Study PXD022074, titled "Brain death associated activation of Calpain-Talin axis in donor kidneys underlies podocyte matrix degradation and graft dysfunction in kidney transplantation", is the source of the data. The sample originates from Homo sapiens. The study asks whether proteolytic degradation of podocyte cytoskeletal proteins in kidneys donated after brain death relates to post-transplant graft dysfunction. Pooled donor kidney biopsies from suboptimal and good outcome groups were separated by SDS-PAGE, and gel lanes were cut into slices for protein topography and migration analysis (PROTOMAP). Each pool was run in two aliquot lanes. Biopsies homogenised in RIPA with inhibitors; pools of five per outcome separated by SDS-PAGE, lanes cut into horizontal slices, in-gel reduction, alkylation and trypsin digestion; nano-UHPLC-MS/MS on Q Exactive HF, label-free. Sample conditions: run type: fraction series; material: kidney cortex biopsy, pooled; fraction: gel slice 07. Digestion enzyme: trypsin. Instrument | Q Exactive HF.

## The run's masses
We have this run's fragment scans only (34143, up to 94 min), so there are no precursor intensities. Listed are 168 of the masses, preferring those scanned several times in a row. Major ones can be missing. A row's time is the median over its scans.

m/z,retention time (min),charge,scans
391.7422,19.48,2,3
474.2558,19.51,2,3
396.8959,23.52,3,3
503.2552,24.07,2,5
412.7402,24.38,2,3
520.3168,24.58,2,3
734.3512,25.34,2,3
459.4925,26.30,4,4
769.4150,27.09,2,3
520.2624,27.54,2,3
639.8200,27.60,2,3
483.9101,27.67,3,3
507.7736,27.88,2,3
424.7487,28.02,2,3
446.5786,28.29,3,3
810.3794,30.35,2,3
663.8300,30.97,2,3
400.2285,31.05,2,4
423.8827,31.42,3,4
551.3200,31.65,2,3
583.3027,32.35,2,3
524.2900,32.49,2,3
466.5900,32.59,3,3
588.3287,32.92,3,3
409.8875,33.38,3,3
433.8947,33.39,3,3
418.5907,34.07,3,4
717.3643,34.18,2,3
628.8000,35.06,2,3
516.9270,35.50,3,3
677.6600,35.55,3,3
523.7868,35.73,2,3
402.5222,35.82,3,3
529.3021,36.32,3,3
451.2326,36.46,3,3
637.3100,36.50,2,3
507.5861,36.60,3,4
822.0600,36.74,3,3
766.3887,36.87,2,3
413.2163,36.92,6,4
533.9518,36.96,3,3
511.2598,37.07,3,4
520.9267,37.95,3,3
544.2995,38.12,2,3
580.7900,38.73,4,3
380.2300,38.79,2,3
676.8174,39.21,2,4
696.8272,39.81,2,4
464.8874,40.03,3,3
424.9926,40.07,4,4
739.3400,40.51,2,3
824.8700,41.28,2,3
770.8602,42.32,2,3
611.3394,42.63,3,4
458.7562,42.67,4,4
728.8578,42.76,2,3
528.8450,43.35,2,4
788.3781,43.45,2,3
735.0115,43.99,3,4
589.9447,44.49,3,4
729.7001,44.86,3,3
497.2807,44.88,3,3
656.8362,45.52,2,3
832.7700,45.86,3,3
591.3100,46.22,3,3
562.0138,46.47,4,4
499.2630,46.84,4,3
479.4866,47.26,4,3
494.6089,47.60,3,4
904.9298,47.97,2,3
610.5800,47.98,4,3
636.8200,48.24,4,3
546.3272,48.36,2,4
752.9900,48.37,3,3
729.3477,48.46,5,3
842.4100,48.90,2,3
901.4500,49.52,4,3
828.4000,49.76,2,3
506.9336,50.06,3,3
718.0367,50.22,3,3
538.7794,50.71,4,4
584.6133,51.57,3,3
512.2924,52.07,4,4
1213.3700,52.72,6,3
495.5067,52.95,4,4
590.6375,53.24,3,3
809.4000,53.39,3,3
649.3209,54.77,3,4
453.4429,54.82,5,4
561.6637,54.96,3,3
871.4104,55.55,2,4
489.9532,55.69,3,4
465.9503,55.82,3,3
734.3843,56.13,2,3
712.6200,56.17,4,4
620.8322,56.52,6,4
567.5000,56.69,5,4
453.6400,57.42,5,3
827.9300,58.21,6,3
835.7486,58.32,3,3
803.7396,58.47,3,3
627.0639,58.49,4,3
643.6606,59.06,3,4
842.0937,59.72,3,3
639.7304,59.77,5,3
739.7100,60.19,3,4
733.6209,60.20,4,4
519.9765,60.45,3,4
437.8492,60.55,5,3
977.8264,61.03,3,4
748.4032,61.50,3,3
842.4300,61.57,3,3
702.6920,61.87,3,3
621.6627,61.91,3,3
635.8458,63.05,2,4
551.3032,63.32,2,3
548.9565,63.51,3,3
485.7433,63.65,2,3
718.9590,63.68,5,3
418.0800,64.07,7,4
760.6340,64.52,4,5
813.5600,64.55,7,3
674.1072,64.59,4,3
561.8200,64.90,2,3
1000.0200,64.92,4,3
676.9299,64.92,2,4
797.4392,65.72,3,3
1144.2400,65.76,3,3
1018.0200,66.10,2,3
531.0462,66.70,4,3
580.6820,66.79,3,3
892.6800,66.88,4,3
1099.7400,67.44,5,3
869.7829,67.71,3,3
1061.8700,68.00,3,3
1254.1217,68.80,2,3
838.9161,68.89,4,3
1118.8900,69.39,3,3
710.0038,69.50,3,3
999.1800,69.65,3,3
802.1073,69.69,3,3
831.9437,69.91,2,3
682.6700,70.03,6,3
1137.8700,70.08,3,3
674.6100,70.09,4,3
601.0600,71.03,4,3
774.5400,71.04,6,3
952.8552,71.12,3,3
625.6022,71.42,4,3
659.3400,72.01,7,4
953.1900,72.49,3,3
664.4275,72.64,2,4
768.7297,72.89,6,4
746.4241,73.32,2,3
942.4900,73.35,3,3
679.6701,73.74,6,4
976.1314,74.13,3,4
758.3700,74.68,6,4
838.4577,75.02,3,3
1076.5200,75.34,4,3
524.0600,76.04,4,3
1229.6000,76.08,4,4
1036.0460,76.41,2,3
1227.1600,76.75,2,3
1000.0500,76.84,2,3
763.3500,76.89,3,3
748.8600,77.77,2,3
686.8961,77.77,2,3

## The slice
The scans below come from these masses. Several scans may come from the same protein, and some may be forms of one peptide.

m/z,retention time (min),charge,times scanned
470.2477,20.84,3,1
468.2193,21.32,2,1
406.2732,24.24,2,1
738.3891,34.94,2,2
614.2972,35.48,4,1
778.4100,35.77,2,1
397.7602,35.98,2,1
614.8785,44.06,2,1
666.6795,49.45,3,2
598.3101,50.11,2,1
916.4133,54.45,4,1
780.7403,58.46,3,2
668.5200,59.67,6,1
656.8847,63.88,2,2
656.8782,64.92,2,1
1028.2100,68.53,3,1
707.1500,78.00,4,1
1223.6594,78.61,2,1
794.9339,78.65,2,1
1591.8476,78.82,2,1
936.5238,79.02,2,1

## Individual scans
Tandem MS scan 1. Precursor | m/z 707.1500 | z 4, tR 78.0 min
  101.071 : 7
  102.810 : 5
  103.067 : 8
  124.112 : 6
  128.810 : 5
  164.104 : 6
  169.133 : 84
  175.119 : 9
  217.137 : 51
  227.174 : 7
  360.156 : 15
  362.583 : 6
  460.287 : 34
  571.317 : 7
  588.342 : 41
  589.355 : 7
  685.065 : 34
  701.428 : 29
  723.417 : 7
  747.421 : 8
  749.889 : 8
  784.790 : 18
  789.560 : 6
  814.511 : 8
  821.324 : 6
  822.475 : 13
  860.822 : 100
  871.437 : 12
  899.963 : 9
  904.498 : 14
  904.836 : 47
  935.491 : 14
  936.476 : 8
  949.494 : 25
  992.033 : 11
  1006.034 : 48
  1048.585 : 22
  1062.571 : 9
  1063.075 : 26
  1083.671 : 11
Suggested sequence: LMDLLADSREVIRNDGVLLLQALTR isolated at M+1 - firm, 99%
From: General vesicular transport factor p115 (USO1, O60763)
Interpreted peaks:
101.071: imm. Q
175.119: y1
217.137: a2
227.174: int LL
360.156: b3
460.287: y4
571.317: y5-NH3
588.342: y5
685.065: y18+++
701.428: y6
723.417: y19+++
784.790: y21+++
814.511: y7
822.475: y22+++
860.822: y23+++
871.437: b15++
899.963: b16++
904.498: y24+++
904.836: y24+++ isotope
949.494: b17++
1006.034: b18++
1062.571: b19++
1063.075: b19++ isotope
1083.671: y10

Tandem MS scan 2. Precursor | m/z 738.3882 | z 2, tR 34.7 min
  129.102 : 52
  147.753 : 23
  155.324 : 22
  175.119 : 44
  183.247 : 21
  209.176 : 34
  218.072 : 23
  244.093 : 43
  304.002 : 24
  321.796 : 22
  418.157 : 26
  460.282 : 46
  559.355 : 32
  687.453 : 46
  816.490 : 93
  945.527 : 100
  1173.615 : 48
Suggested sequence: SSQDLEEKVAITR - firm, 99%
From: 2-oxoglutarate dehydrogenase-like, mitochondrial (OGDHL, Q9ULD0)
Interpreted peaks:
175.119: y1
244.093: int QD
418.157: b4
460.282: y4
559.355: y5
687.453: y6
816.490: y7
945.527: y8

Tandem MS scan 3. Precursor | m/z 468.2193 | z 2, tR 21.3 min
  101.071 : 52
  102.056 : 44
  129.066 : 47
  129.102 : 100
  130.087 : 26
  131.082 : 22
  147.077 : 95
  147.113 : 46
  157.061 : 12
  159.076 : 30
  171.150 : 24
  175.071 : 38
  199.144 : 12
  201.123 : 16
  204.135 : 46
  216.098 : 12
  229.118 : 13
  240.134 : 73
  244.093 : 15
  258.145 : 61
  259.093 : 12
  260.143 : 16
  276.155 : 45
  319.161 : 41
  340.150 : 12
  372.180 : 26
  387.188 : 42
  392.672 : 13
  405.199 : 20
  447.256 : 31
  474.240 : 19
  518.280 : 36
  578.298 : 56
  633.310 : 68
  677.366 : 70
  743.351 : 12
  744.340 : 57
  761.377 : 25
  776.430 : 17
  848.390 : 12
Compared with scan 2, the neutral mass is about 540.34 Da lighter. Shifted by that mass: that scan's y6 to 147.113 (y1 here), y7 to 276.155 (y2 here), y8 to 405.199 (y3 here).
Suggested sequence: SSQDLEEK - firm, 99%
From: 2-oxoglutarate dehydrogenase-like, mitochondrial (OGDHL, Q9ULD0)
Interpreted peaks:
101.071: imm. Q
102.056: imm. E
129.102: y1-H2O
130.087: y1-NH3
147.077: a2
147.113: y1
157.061: b2-H2O
175.071: b2
201.123: int DL-CO
216.098: int SQ
229.118: int DL
244.093: int QD
258.145: y2-H2O
259.093: int EE
276.155: y2
372.180: y6-H2O++
387.188: y3-H2O
405.199: y3
518.280: y4
633.310: y5
743.351: y6-H2O
744.340: y6-NH3
761.377: y6
848.390: y7
Looks chimeric with: GTVVMKDGK [z=2] - b2 159.076, y2 204.135, y3 319.161, y4 447.256, y5 578.298, y6 677.366, y7 776.430

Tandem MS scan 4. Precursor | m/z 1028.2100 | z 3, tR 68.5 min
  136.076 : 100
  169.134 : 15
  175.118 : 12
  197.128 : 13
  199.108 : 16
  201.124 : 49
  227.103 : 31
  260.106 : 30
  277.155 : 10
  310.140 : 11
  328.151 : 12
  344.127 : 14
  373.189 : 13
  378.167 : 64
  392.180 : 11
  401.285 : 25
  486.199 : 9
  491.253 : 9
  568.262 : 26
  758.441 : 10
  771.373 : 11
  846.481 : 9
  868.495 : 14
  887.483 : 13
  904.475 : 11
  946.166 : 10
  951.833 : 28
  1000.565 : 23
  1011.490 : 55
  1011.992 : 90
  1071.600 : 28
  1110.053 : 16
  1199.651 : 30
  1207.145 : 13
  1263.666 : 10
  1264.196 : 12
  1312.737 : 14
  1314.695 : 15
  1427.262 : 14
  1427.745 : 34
Suggested sequence: DLPETLNELHLDHNKIQAIELEDLLR isolated at M+1 - tentative, 45%; DLPETLNELHLDHN(deam)KIQAIELEDLLR - speculative, 15%; DLPETLN(deam)ELHLDHNKIQAIELEDLLR - speculative, 10%
From: Biglycan (BGN, P21810), if the peptide is right
Interpreted peaks under the best match:
175.118: y1
201.124: a2
310.140: int PET-H2O
328.151: int PET
401.285: y3
758.441: y6
846.481: y14++
887.483: y7
951.833: y24+++
1000.565: y8
1071.600: y9
1199.651: y10
1207.145: y20++
1263.666: y21++
1312.737: y11
1427.262: y24++

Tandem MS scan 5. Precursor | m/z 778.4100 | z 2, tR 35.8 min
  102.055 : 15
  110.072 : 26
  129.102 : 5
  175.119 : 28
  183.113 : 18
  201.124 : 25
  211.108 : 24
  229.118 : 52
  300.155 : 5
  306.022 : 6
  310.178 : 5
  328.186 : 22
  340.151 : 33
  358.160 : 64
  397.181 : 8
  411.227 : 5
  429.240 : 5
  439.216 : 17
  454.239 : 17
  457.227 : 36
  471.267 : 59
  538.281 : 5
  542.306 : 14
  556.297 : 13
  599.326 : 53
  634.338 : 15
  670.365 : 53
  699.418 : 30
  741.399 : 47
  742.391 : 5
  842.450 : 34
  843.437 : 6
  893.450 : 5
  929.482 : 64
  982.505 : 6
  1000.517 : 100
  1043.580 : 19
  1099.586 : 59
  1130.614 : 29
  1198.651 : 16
Suggested sequence: EVEVVASTAAGAPAQR - firm, 99%
From: KN motif and ankyrin repeat domain-containing protein 2 (KANK2, Q63ZY3)
Interpreted peaks:
102.055: a1
175.119: y1
201.124: a2
211.108: b2-H2O
229.118: b2
310.178: int VEV-H2O
328.186: int VEV
340.151: b3-H2O
358.160: b3
439.216: b4-H2O
454.239: y4-NH3
457.227: b4
471.267: y4
538.281: b5-H2O
542.306: y5
556.297: b5
599.326: y6
670.365: y7
741.399: y8
842.450: y9
929.482: y10
982.505: y11-H2O
1000.517: y11
1099.586: y12
1198.651: y13

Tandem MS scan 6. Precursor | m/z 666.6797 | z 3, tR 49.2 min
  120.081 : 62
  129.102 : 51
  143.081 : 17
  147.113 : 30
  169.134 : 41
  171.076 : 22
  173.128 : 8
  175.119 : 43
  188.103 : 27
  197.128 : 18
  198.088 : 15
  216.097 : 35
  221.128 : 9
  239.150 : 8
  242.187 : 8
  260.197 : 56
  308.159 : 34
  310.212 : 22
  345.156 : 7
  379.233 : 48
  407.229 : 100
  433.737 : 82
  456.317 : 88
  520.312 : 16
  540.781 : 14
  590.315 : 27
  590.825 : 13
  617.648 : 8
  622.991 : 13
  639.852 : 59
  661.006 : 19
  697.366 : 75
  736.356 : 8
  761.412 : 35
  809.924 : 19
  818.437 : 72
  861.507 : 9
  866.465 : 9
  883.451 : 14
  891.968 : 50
Suggested sequence: NTFNKDVVVDLVC(cam)YRR - firm, 99%
From: 2-oxoglutarate dehydrogenase-like, mitochondrial (OGDHL, Q9ULD0)
Interpreted peaks:
120.081: imm. F
175.119: y1
188.103: a2
198.088: b2-H2O
216.097: b2
345.156: b3-H2O
433.737: y6++
540.781: y8++
590.315: y9++
639.852: y10++
661.006: prec-NH3+++
697.366: y11++
736.356: y5-NH3
761.412: y12++
809.924: y13-NH3++
818.437: y13++
866.465: y6
883.451: y14-NH3++
891.968: y14++

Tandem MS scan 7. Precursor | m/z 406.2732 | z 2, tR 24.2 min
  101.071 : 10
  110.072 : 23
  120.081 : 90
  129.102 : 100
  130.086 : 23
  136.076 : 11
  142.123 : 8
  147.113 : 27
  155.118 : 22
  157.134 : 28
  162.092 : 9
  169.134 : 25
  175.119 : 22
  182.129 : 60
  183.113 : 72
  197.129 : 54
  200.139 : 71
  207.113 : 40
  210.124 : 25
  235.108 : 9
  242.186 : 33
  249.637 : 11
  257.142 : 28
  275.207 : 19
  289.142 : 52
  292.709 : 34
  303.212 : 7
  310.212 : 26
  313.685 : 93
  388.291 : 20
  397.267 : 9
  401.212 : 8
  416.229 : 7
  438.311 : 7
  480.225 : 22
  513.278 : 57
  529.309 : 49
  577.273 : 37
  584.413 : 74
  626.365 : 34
Suggested sequence: QVPVLKK - good, 95%
From: 2-oxoglutarate dehydrogenase-like, mitochondrial (OGDHL, Q9ULD0)
Interpreted peaks:
101.071: a1
129.102: y1-H2O
130.086: y1-NH3
147.113: y1
200.139: a2
210.124: b2-H2O
275.207: y2
292.709: y5++
310.212: int PVL
388.291: y3
397.267: prec-H2O++
584.413: y5

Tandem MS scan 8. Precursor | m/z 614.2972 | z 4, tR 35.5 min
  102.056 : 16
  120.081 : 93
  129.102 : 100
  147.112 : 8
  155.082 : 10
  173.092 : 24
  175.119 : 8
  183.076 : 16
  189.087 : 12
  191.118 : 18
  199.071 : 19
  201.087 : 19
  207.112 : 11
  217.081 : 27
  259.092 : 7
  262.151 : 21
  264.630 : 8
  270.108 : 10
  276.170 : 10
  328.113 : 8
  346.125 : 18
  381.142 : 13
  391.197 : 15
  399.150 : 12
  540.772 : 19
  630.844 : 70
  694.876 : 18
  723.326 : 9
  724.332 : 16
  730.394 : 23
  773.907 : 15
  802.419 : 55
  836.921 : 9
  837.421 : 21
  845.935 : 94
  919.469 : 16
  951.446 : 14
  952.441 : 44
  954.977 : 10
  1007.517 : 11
Suggested sequence: EASEEAFSGSAQPRPPSVVHESR - firm, 99%
From: 2-oxoglutarate dehydrogenase-like, mitochondrial (OGDHL, Q9ULD0)
Interpreted peaks:
102.056: a1
120.081: imm. F
173.092: a2
175.119: y1
183.076: b2-H2O
189.087: int SE-CO
199.071: int SE-H2O
201.087: b2
217.081: int SE
259.092: int EE
262.151: y2
264.630: y4++
270.108: b3-H2O
328.113: int SEE-H2O
346.125: int SEE
391.197: y3
399.150: b4-H2O
630.844: y11++
694.876: y12++
724.332: b14++
730.394: y13++
773.907: y14++
802.419: y15++
836.921: y16-H2O++
837.421: y16-NH3++
845.935: y16++
919.469: y17++

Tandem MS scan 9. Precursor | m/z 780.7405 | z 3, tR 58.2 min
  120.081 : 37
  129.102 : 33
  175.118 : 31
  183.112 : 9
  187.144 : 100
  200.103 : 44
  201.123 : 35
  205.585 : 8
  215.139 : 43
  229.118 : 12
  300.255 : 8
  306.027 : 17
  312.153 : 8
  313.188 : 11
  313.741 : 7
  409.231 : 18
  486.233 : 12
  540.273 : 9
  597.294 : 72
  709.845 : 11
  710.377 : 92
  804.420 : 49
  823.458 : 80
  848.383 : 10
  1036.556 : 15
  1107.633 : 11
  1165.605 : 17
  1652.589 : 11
Suggested sequence: TIIDKSSEMGIENVILGMPHR - firm, 99%
From: 2-oxoglutarate dehydrogenase-like, mitochondrial (OGDHL, Q9ULD0)
Interpreted peaks:
175.118: y1
187.144: a2
201.123: int ID-CO
215.139: b2
229.118: int ID
409.231: y3
540.273: y4
597.294: y5
709.845: b13++
710.377: y6
823.458: y7
1036.556: y9
1165.605: y10

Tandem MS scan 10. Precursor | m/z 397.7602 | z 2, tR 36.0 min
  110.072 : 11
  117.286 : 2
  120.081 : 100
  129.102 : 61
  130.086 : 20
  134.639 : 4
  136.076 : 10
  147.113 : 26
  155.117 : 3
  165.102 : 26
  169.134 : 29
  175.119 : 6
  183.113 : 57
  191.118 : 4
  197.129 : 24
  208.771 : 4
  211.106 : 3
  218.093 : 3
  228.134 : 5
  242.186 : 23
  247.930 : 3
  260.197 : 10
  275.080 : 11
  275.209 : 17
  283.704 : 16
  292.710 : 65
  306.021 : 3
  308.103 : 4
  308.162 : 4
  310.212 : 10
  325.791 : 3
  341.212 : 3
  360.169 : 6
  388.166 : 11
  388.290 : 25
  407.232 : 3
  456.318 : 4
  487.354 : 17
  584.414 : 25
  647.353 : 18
Compared with scan 7, this peptide measures about 17.03 Da lighter. Recurring here: that scan's y1, y2, y3, y5 and y5++.
Suggested sequence: (pyro)-QVPVLKK - firm, 99%
From: 2-oxoglutarate dehydrogenase-like, mitochondrial (OGDHL, Q9ULD0)
Interpreted peaks:
129.102: y1-H2O
130.086: y1-NH3
147.113: y1
183.113: a2
211.106: b2
275.209: y2
292.710: y5++
308.162: b3
310.212: int PVL
388.290: y3
407.232: b4
487.354: y4
584.414: y5

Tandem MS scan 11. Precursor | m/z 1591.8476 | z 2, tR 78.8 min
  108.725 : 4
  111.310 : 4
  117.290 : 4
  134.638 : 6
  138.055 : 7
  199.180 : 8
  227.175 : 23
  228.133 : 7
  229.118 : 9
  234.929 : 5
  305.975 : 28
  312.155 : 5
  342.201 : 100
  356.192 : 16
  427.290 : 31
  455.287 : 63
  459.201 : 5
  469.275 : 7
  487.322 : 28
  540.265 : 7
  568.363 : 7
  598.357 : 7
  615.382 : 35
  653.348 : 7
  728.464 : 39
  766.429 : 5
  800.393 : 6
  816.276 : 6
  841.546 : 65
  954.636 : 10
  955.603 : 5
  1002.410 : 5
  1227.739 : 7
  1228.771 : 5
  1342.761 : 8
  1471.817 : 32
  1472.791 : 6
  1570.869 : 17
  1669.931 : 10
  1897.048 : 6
Suggested sequence: LLDIISEEGNSDGGIVVEDC(cam)LILLQNLLK - firm, 99%
From: General vesicular transport factor p115 (USO1, O60763)
Interpreted peaks:
199.180: a2
227.175: b2
228.133: int NL
229.118: int LD
342.201: b3
356.192: int LQN
427.290: a4
455.287: b4
469.275: int LLQN
487.322: y4
568.363: b5
598.357: y5-NH3
615.382: y5
728.464: y6
766.429: b7-H2O
841.546: y7
954.636: y8
1227.739: y10
1342.761: y11
1471.817: y12
1570.869: y13
1669.931: y14
1897.048: y17

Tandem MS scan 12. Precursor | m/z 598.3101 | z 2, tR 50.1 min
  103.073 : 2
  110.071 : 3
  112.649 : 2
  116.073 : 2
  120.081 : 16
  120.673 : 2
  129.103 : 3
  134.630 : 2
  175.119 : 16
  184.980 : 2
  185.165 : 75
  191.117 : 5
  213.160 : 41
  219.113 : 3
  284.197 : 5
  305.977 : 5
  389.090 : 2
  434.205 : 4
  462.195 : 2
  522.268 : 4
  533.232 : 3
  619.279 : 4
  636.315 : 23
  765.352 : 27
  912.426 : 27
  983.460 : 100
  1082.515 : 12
Suggested sequence: IVAFENAFER - firm, 99%
From: General vesicular transport factor p115 (USO1, O60763)
Interpreted peaks:
120.081: imm. F
175.119: y1
185.165: a2
191.117: int AF-CO
213.160: b2
219.113: int AF
284.197: b3
434.205: y3-NH3
462.195: int AFEN
522.268: y4
619.279: y5-NH3
636.315: y5
765.352: y6
912.426: y7
983.460: y8

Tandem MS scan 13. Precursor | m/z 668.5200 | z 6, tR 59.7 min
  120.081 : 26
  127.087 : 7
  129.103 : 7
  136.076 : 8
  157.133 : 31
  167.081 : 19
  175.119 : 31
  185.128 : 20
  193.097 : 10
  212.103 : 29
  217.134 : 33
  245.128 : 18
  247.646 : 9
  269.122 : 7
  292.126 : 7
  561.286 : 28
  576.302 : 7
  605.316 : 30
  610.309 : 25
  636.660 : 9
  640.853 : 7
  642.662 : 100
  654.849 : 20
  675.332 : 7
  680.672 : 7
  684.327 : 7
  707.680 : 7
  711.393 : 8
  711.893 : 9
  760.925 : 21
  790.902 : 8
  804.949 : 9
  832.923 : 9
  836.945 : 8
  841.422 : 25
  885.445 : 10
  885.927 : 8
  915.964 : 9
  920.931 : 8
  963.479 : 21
Suggested sequence: unidentified

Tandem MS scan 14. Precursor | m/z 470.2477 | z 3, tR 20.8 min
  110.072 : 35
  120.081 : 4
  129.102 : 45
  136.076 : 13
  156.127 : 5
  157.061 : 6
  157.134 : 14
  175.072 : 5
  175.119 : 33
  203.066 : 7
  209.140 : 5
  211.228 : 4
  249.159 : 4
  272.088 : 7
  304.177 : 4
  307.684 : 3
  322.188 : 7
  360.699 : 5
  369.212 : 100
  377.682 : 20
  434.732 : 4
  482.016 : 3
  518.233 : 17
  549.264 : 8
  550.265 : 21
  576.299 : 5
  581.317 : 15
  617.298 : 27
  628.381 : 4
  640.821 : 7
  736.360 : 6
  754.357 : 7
Suggested sequence: KEEVADPTAHRR - good, 90%
From: KN motif and ankyrin repeat domain-containing protein 2 (KANK2, Q63ZY3)
Interpreted peaks:
110.072: imm. H
175.119: y1
360.699: y6-NH3++
369.212: y6++
576.299: y10++
640.821: y11++

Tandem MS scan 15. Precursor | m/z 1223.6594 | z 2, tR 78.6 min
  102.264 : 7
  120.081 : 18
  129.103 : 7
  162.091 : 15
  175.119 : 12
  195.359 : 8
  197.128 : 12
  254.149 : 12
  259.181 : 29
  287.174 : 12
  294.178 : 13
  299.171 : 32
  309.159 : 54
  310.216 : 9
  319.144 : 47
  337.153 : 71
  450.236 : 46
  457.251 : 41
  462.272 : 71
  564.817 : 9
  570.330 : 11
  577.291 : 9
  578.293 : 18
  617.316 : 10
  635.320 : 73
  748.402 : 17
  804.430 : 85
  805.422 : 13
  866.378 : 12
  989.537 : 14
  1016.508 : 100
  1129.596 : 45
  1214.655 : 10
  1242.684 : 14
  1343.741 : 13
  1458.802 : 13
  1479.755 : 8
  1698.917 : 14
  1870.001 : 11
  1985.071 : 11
Suggested sequence: (ac)-FFLQGIQLNTILPDARDPAFK - good, 90%
From: Lysosome-associated membrane glycoprotein 1 (LAMP1, P11279)
Interpreted peaks:
120.081: imm. F
129.103: y1-H2O
162.091: a1
294.178: y2
299.171: int LQG
309.159: a2
319.144: b2-H2O
337.153: b2
450.236: b3
462.272: y4
577.291: y5
578.293: b4
617.316: b5-H2O
635.320: b5
748.402: b6
804.430: y7
989.537: b8
1016.508: y9
1129.596: y10
1214.655: prec-H2O++
1242.684: y11
1343.741: y12
1698.917: y15
1870.001: b16
1985.071: b17

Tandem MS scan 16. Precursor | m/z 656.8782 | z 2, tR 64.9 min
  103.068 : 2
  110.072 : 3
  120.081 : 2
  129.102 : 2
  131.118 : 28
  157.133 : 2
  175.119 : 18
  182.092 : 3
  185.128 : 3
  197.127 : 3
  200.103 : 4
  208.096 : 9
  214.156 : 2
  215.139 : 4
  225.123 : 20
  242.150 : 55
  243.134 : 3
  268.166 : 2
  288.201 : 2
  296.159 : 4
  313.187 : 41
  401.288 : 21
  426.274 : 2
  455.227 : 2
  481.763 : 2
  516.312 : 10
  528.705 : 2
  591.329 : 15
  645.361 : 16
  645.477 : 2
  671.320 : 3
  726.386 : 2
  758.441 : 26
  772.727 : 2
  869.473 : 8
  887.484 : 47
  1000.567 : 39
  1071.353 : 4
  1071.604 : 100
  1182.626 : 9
Suggested sequence: IQAIELEDLLR - firm, 99%
From: Biglycan (BGN, P21810)
Interpreted peaks:
157.133: int AI-CO
175.119: y1
185.128: int AI
200.103: int QA
214.156: a2
215.139: int IE-CO
225.123: b2-NH3
242.150: b2
243.134: int IE
288.201: y2
296.159: b3-NH3
313.187: b3
401.288: y3
426.274: b4
516.312: y4
591.329: y10-H2O++
645.361: y5
758.441: y6
869.473: y7-H2O
887.484: y7
1000.567: y8
1071.604: y9
1182.626: y10-NH3

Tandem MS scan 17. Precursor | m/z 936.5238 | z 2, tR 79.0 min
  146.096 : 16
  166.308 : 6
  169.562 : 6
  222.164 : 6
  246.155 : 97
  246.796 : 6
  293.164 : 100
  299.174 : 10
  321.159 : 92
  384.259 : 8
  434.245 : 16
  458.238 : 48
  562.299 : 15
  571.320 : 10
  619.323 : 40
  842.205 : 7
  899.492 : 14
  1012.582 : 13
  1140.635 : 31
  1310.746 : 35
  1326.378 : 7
Suggested sequence: (+26)-FFLQGIQLNTILPDAR - good, 90%
From: Lysosome-associated membrane glycoprotein 1 (LAMP1, P11279)
Interpreted peaks:
146.096: a1
246.155: y2
293.164: a2
321.159: b2
434.245: b3
458.238: y4
562.299: b4
571.320: y5
619.323: b5
899.492: y8
1012.582: y9
1140.635: y10
1310.746: y12

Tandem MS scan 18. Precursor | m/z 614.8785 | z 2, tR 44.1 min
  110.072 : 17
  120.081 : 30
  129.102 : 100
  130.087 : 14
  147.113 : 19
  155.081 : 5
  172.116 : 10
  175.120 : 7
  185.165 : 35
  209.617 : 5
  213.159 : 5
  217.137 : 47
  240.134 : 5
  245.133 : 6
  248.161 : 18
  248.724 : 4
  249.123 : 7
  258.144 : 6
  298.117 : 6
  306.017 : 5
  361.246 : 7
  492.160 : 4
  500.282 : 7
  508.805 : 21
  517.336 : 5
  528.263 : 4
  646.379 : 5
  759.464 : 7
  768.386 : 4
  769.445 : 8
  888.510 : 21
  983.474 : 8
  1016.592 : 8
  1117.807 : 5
Suggested sequence: LVKELEGVITK - firm, 99%
From: General vesicular transport factor p115 (USO1, O60763)
Interpreted peaks:
129.102: y1-H2O
130.087: y1-NH3
147.113: y1
185.165: a2
213.159: b2
248.161: y2
361.246: y3
508.805: y9++
517.336: y5
646.379: y6
759.464: y7
769.445: b7
888.510: y8
1016.592: y9

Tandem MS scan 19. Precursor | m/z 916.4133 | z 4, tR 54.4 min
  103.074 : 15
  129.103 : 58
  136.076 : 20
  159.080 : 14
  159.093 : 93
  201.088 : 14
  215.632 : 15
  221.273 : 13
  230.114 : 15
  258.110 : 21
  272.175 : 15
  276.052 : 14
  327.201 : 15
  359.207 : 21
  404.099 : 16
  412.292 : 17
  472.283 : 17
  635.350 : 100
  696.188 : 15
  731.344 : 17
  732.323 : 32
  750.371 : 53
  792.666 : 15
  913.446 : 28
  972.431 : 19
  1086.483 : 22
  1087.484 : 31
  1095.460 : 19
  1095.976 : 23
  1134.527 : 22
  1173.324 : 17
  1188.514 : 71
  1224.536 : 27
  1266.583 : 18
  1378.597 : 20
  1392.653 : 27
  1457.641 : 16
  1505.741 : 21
Suggested sequence: QEAEKYPGAELAWC(cam)QEEHKNMGYYDYISPR - good, 90%
From: 2-oxoglutarate dehydrogenase-like, mitochondrial (OGDHL, Q9ULD0)
Interpreted peaks:
136.076: imm. Y
159.093: imm. W
230.114: a2
258.110: b2
272.175: y2
359.207: y3
472.283: y4
635.350: y5
731.344: b6-H2O
732.323: b6-NH3
750.371: y6
792.666: y18+++
913.446: y7
1086.483: b10-NH3
1095.460: y17++
1134.527: b19-NH3++
1188.514: y18++
1378.597: y11
1457.641: y24++

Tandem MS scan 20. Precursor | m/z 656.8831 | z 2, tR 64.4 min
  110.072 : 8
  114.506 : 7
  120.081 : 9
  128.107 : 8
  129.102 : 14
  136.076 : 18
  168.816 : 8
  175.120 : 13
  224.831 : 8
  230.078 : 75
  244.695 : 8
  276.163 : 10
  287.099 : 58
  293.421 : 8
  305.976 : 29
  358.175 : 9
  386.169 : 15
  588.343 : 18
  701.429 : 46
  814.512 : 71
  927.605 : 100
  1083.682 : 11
Suggested sequence: NDGVLLLQALTR - firm, 99%
From: General vesicular transport factor p115 (USO1, O60763)
Interpreted peaks:
175.120: y1
230.078: b2
276.163: y2
287.099: b3
358.175: a4
386.169: b4
588.343: y5
701.429: y6
814.512: y7
927.605: y8
1083.682: y10

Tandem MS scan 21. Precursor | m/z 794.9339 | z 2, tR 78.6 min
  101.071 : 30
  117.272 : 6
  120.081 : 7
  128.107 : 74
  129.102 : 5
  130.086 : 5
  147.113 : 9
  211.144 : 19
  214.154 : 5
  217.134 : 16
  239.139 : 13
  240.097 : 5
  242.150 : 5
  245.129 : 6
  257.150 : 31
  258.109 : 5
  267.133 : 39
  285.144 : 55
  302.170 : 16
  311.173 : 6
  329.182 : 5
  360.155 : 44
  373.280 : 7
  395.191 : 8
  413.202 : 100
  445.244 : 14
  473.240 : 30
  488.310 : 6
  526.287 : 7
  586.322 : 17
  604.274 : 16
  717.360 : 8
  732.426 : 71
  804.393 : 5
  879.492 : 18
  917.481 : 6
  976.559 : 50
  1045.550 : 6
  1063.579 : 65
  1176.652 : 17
Suggested sequence: (ac)-LEQISPFPFDLIK - good, 85%
From: 2-oxoglutarate dehydrogenase-like, mitochondrial (OGDHL, Q9ULD0)
Interpreted peaks:
101.071: imm. Q
120.081: imm. F
128.107: a1
129.102: y1-H2O
130.086: y1-NH3
147.113: y1
214.154: int QI-CO
217.134: int PF-CO
240.097: int EQ-H2O
242.150: int QI
245.129: int PF
257.150: a2
258.109: int EQ
267.133: b2-H2O
285.144: b2
311.173: int QIS-H2O
329.182: int QIS
360.155: int PFD
373.280: y3
395.191: b3-H2O
413.202: b3
445.244: int ISPF
473.240: int PFDL
488.310: y4
526.287: b4
586.322: int PFDLI
604.274: int PFPFD
717.360: int PFPFDL
732.426: y6
879.492: y7
976.559: y8
1063.579: y9
1176.652: y10

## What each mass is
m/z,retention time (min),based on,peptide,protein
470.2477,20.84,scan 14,KEEVADPTAHRR,KANK2
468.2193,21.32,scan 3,SSQDLEEK,OGDHL
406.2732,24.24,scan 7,QVPVLKK,OGDHL
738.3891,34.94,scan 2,SSQDLEEKVAITR,OGDHL
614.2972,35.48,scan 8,EASEEAFSGSAQPRPPSVVHESR,OGDHL
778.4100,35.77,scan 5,EVEVVASTAAGAPAQR,KANK2
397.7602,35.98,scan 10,(pyro)-QVPVLKK,OGDHL
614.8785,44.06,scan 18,LVKELEGVITK,USO1
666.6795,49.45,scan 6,NTFNKDVVVDLVC(cam)YRR,OGDHL
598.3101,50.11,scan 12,IVAFENAFER,USO1
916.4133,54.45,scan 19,QEAEKYPGAELAWC(cam)QEEHKNMGYYDYISPR,OGDHL
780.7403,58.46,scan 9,TIIDKSSEMGIENVILGMPHR,OGDHL
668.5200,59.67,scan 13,unassigned,-
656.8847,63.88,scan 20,NDGVLLLQALTR,USO1
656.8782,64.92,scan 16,IQAIELEDLLR,BGN
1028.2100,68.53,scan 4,DLPETLNELHLDHNKIQAIELEDLLR isolated at M+1 (only a guess),"BGN, if the peptide is right"
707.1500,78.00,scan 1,LMDLLADSREVIRNDGVLLLQALTR isolated at M+1,USO1
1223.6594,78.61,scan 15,(ac)-FFLQGIQLNTILPDARDPAFK,LAMP1
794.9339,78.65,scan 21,(ac)-LEQISPFPFDLIK,OGDHL
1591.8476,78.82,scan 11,LLDIISEEGNSDGGIVVEDC(cam)LILLQNLLK,USO1
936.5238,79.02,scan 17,(+26)-FFLQGIQLNTILPDAR,LAMP1

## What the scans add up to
- Scans 1, 11, 12, 18 and 20: 5 peptides of General vesicular transport factor p115 (USO1, O60763). These scans cover residues 171-195, 203-241 and 616-626 of its 962 residues.
- Scans 2, 3, 6, 7, 8, 9, 10, 19 and 21: 8 peptides of 2-oxoglutarate dehydrogenase-like, mitochondrial (OGDHL, Q9ULD0). These scans cover residues 76-98, 279-299, 482-497, 520-526 and 903-958 of its 1010 residues.
- Scans 5 and 14: 2 peptides of KN motif and ankyrin repeat domain-containing protein 2 (KANK2, Q63ZY3). These scans cover residues 338-353 and 486-497 of its 851 residues.
- Scans 15 and 17: 2 peptides of Lysosome-associated membrane glycoprotein 1 (LAMP1, P11279). These scans cover residues 299-319 of its 417 residues.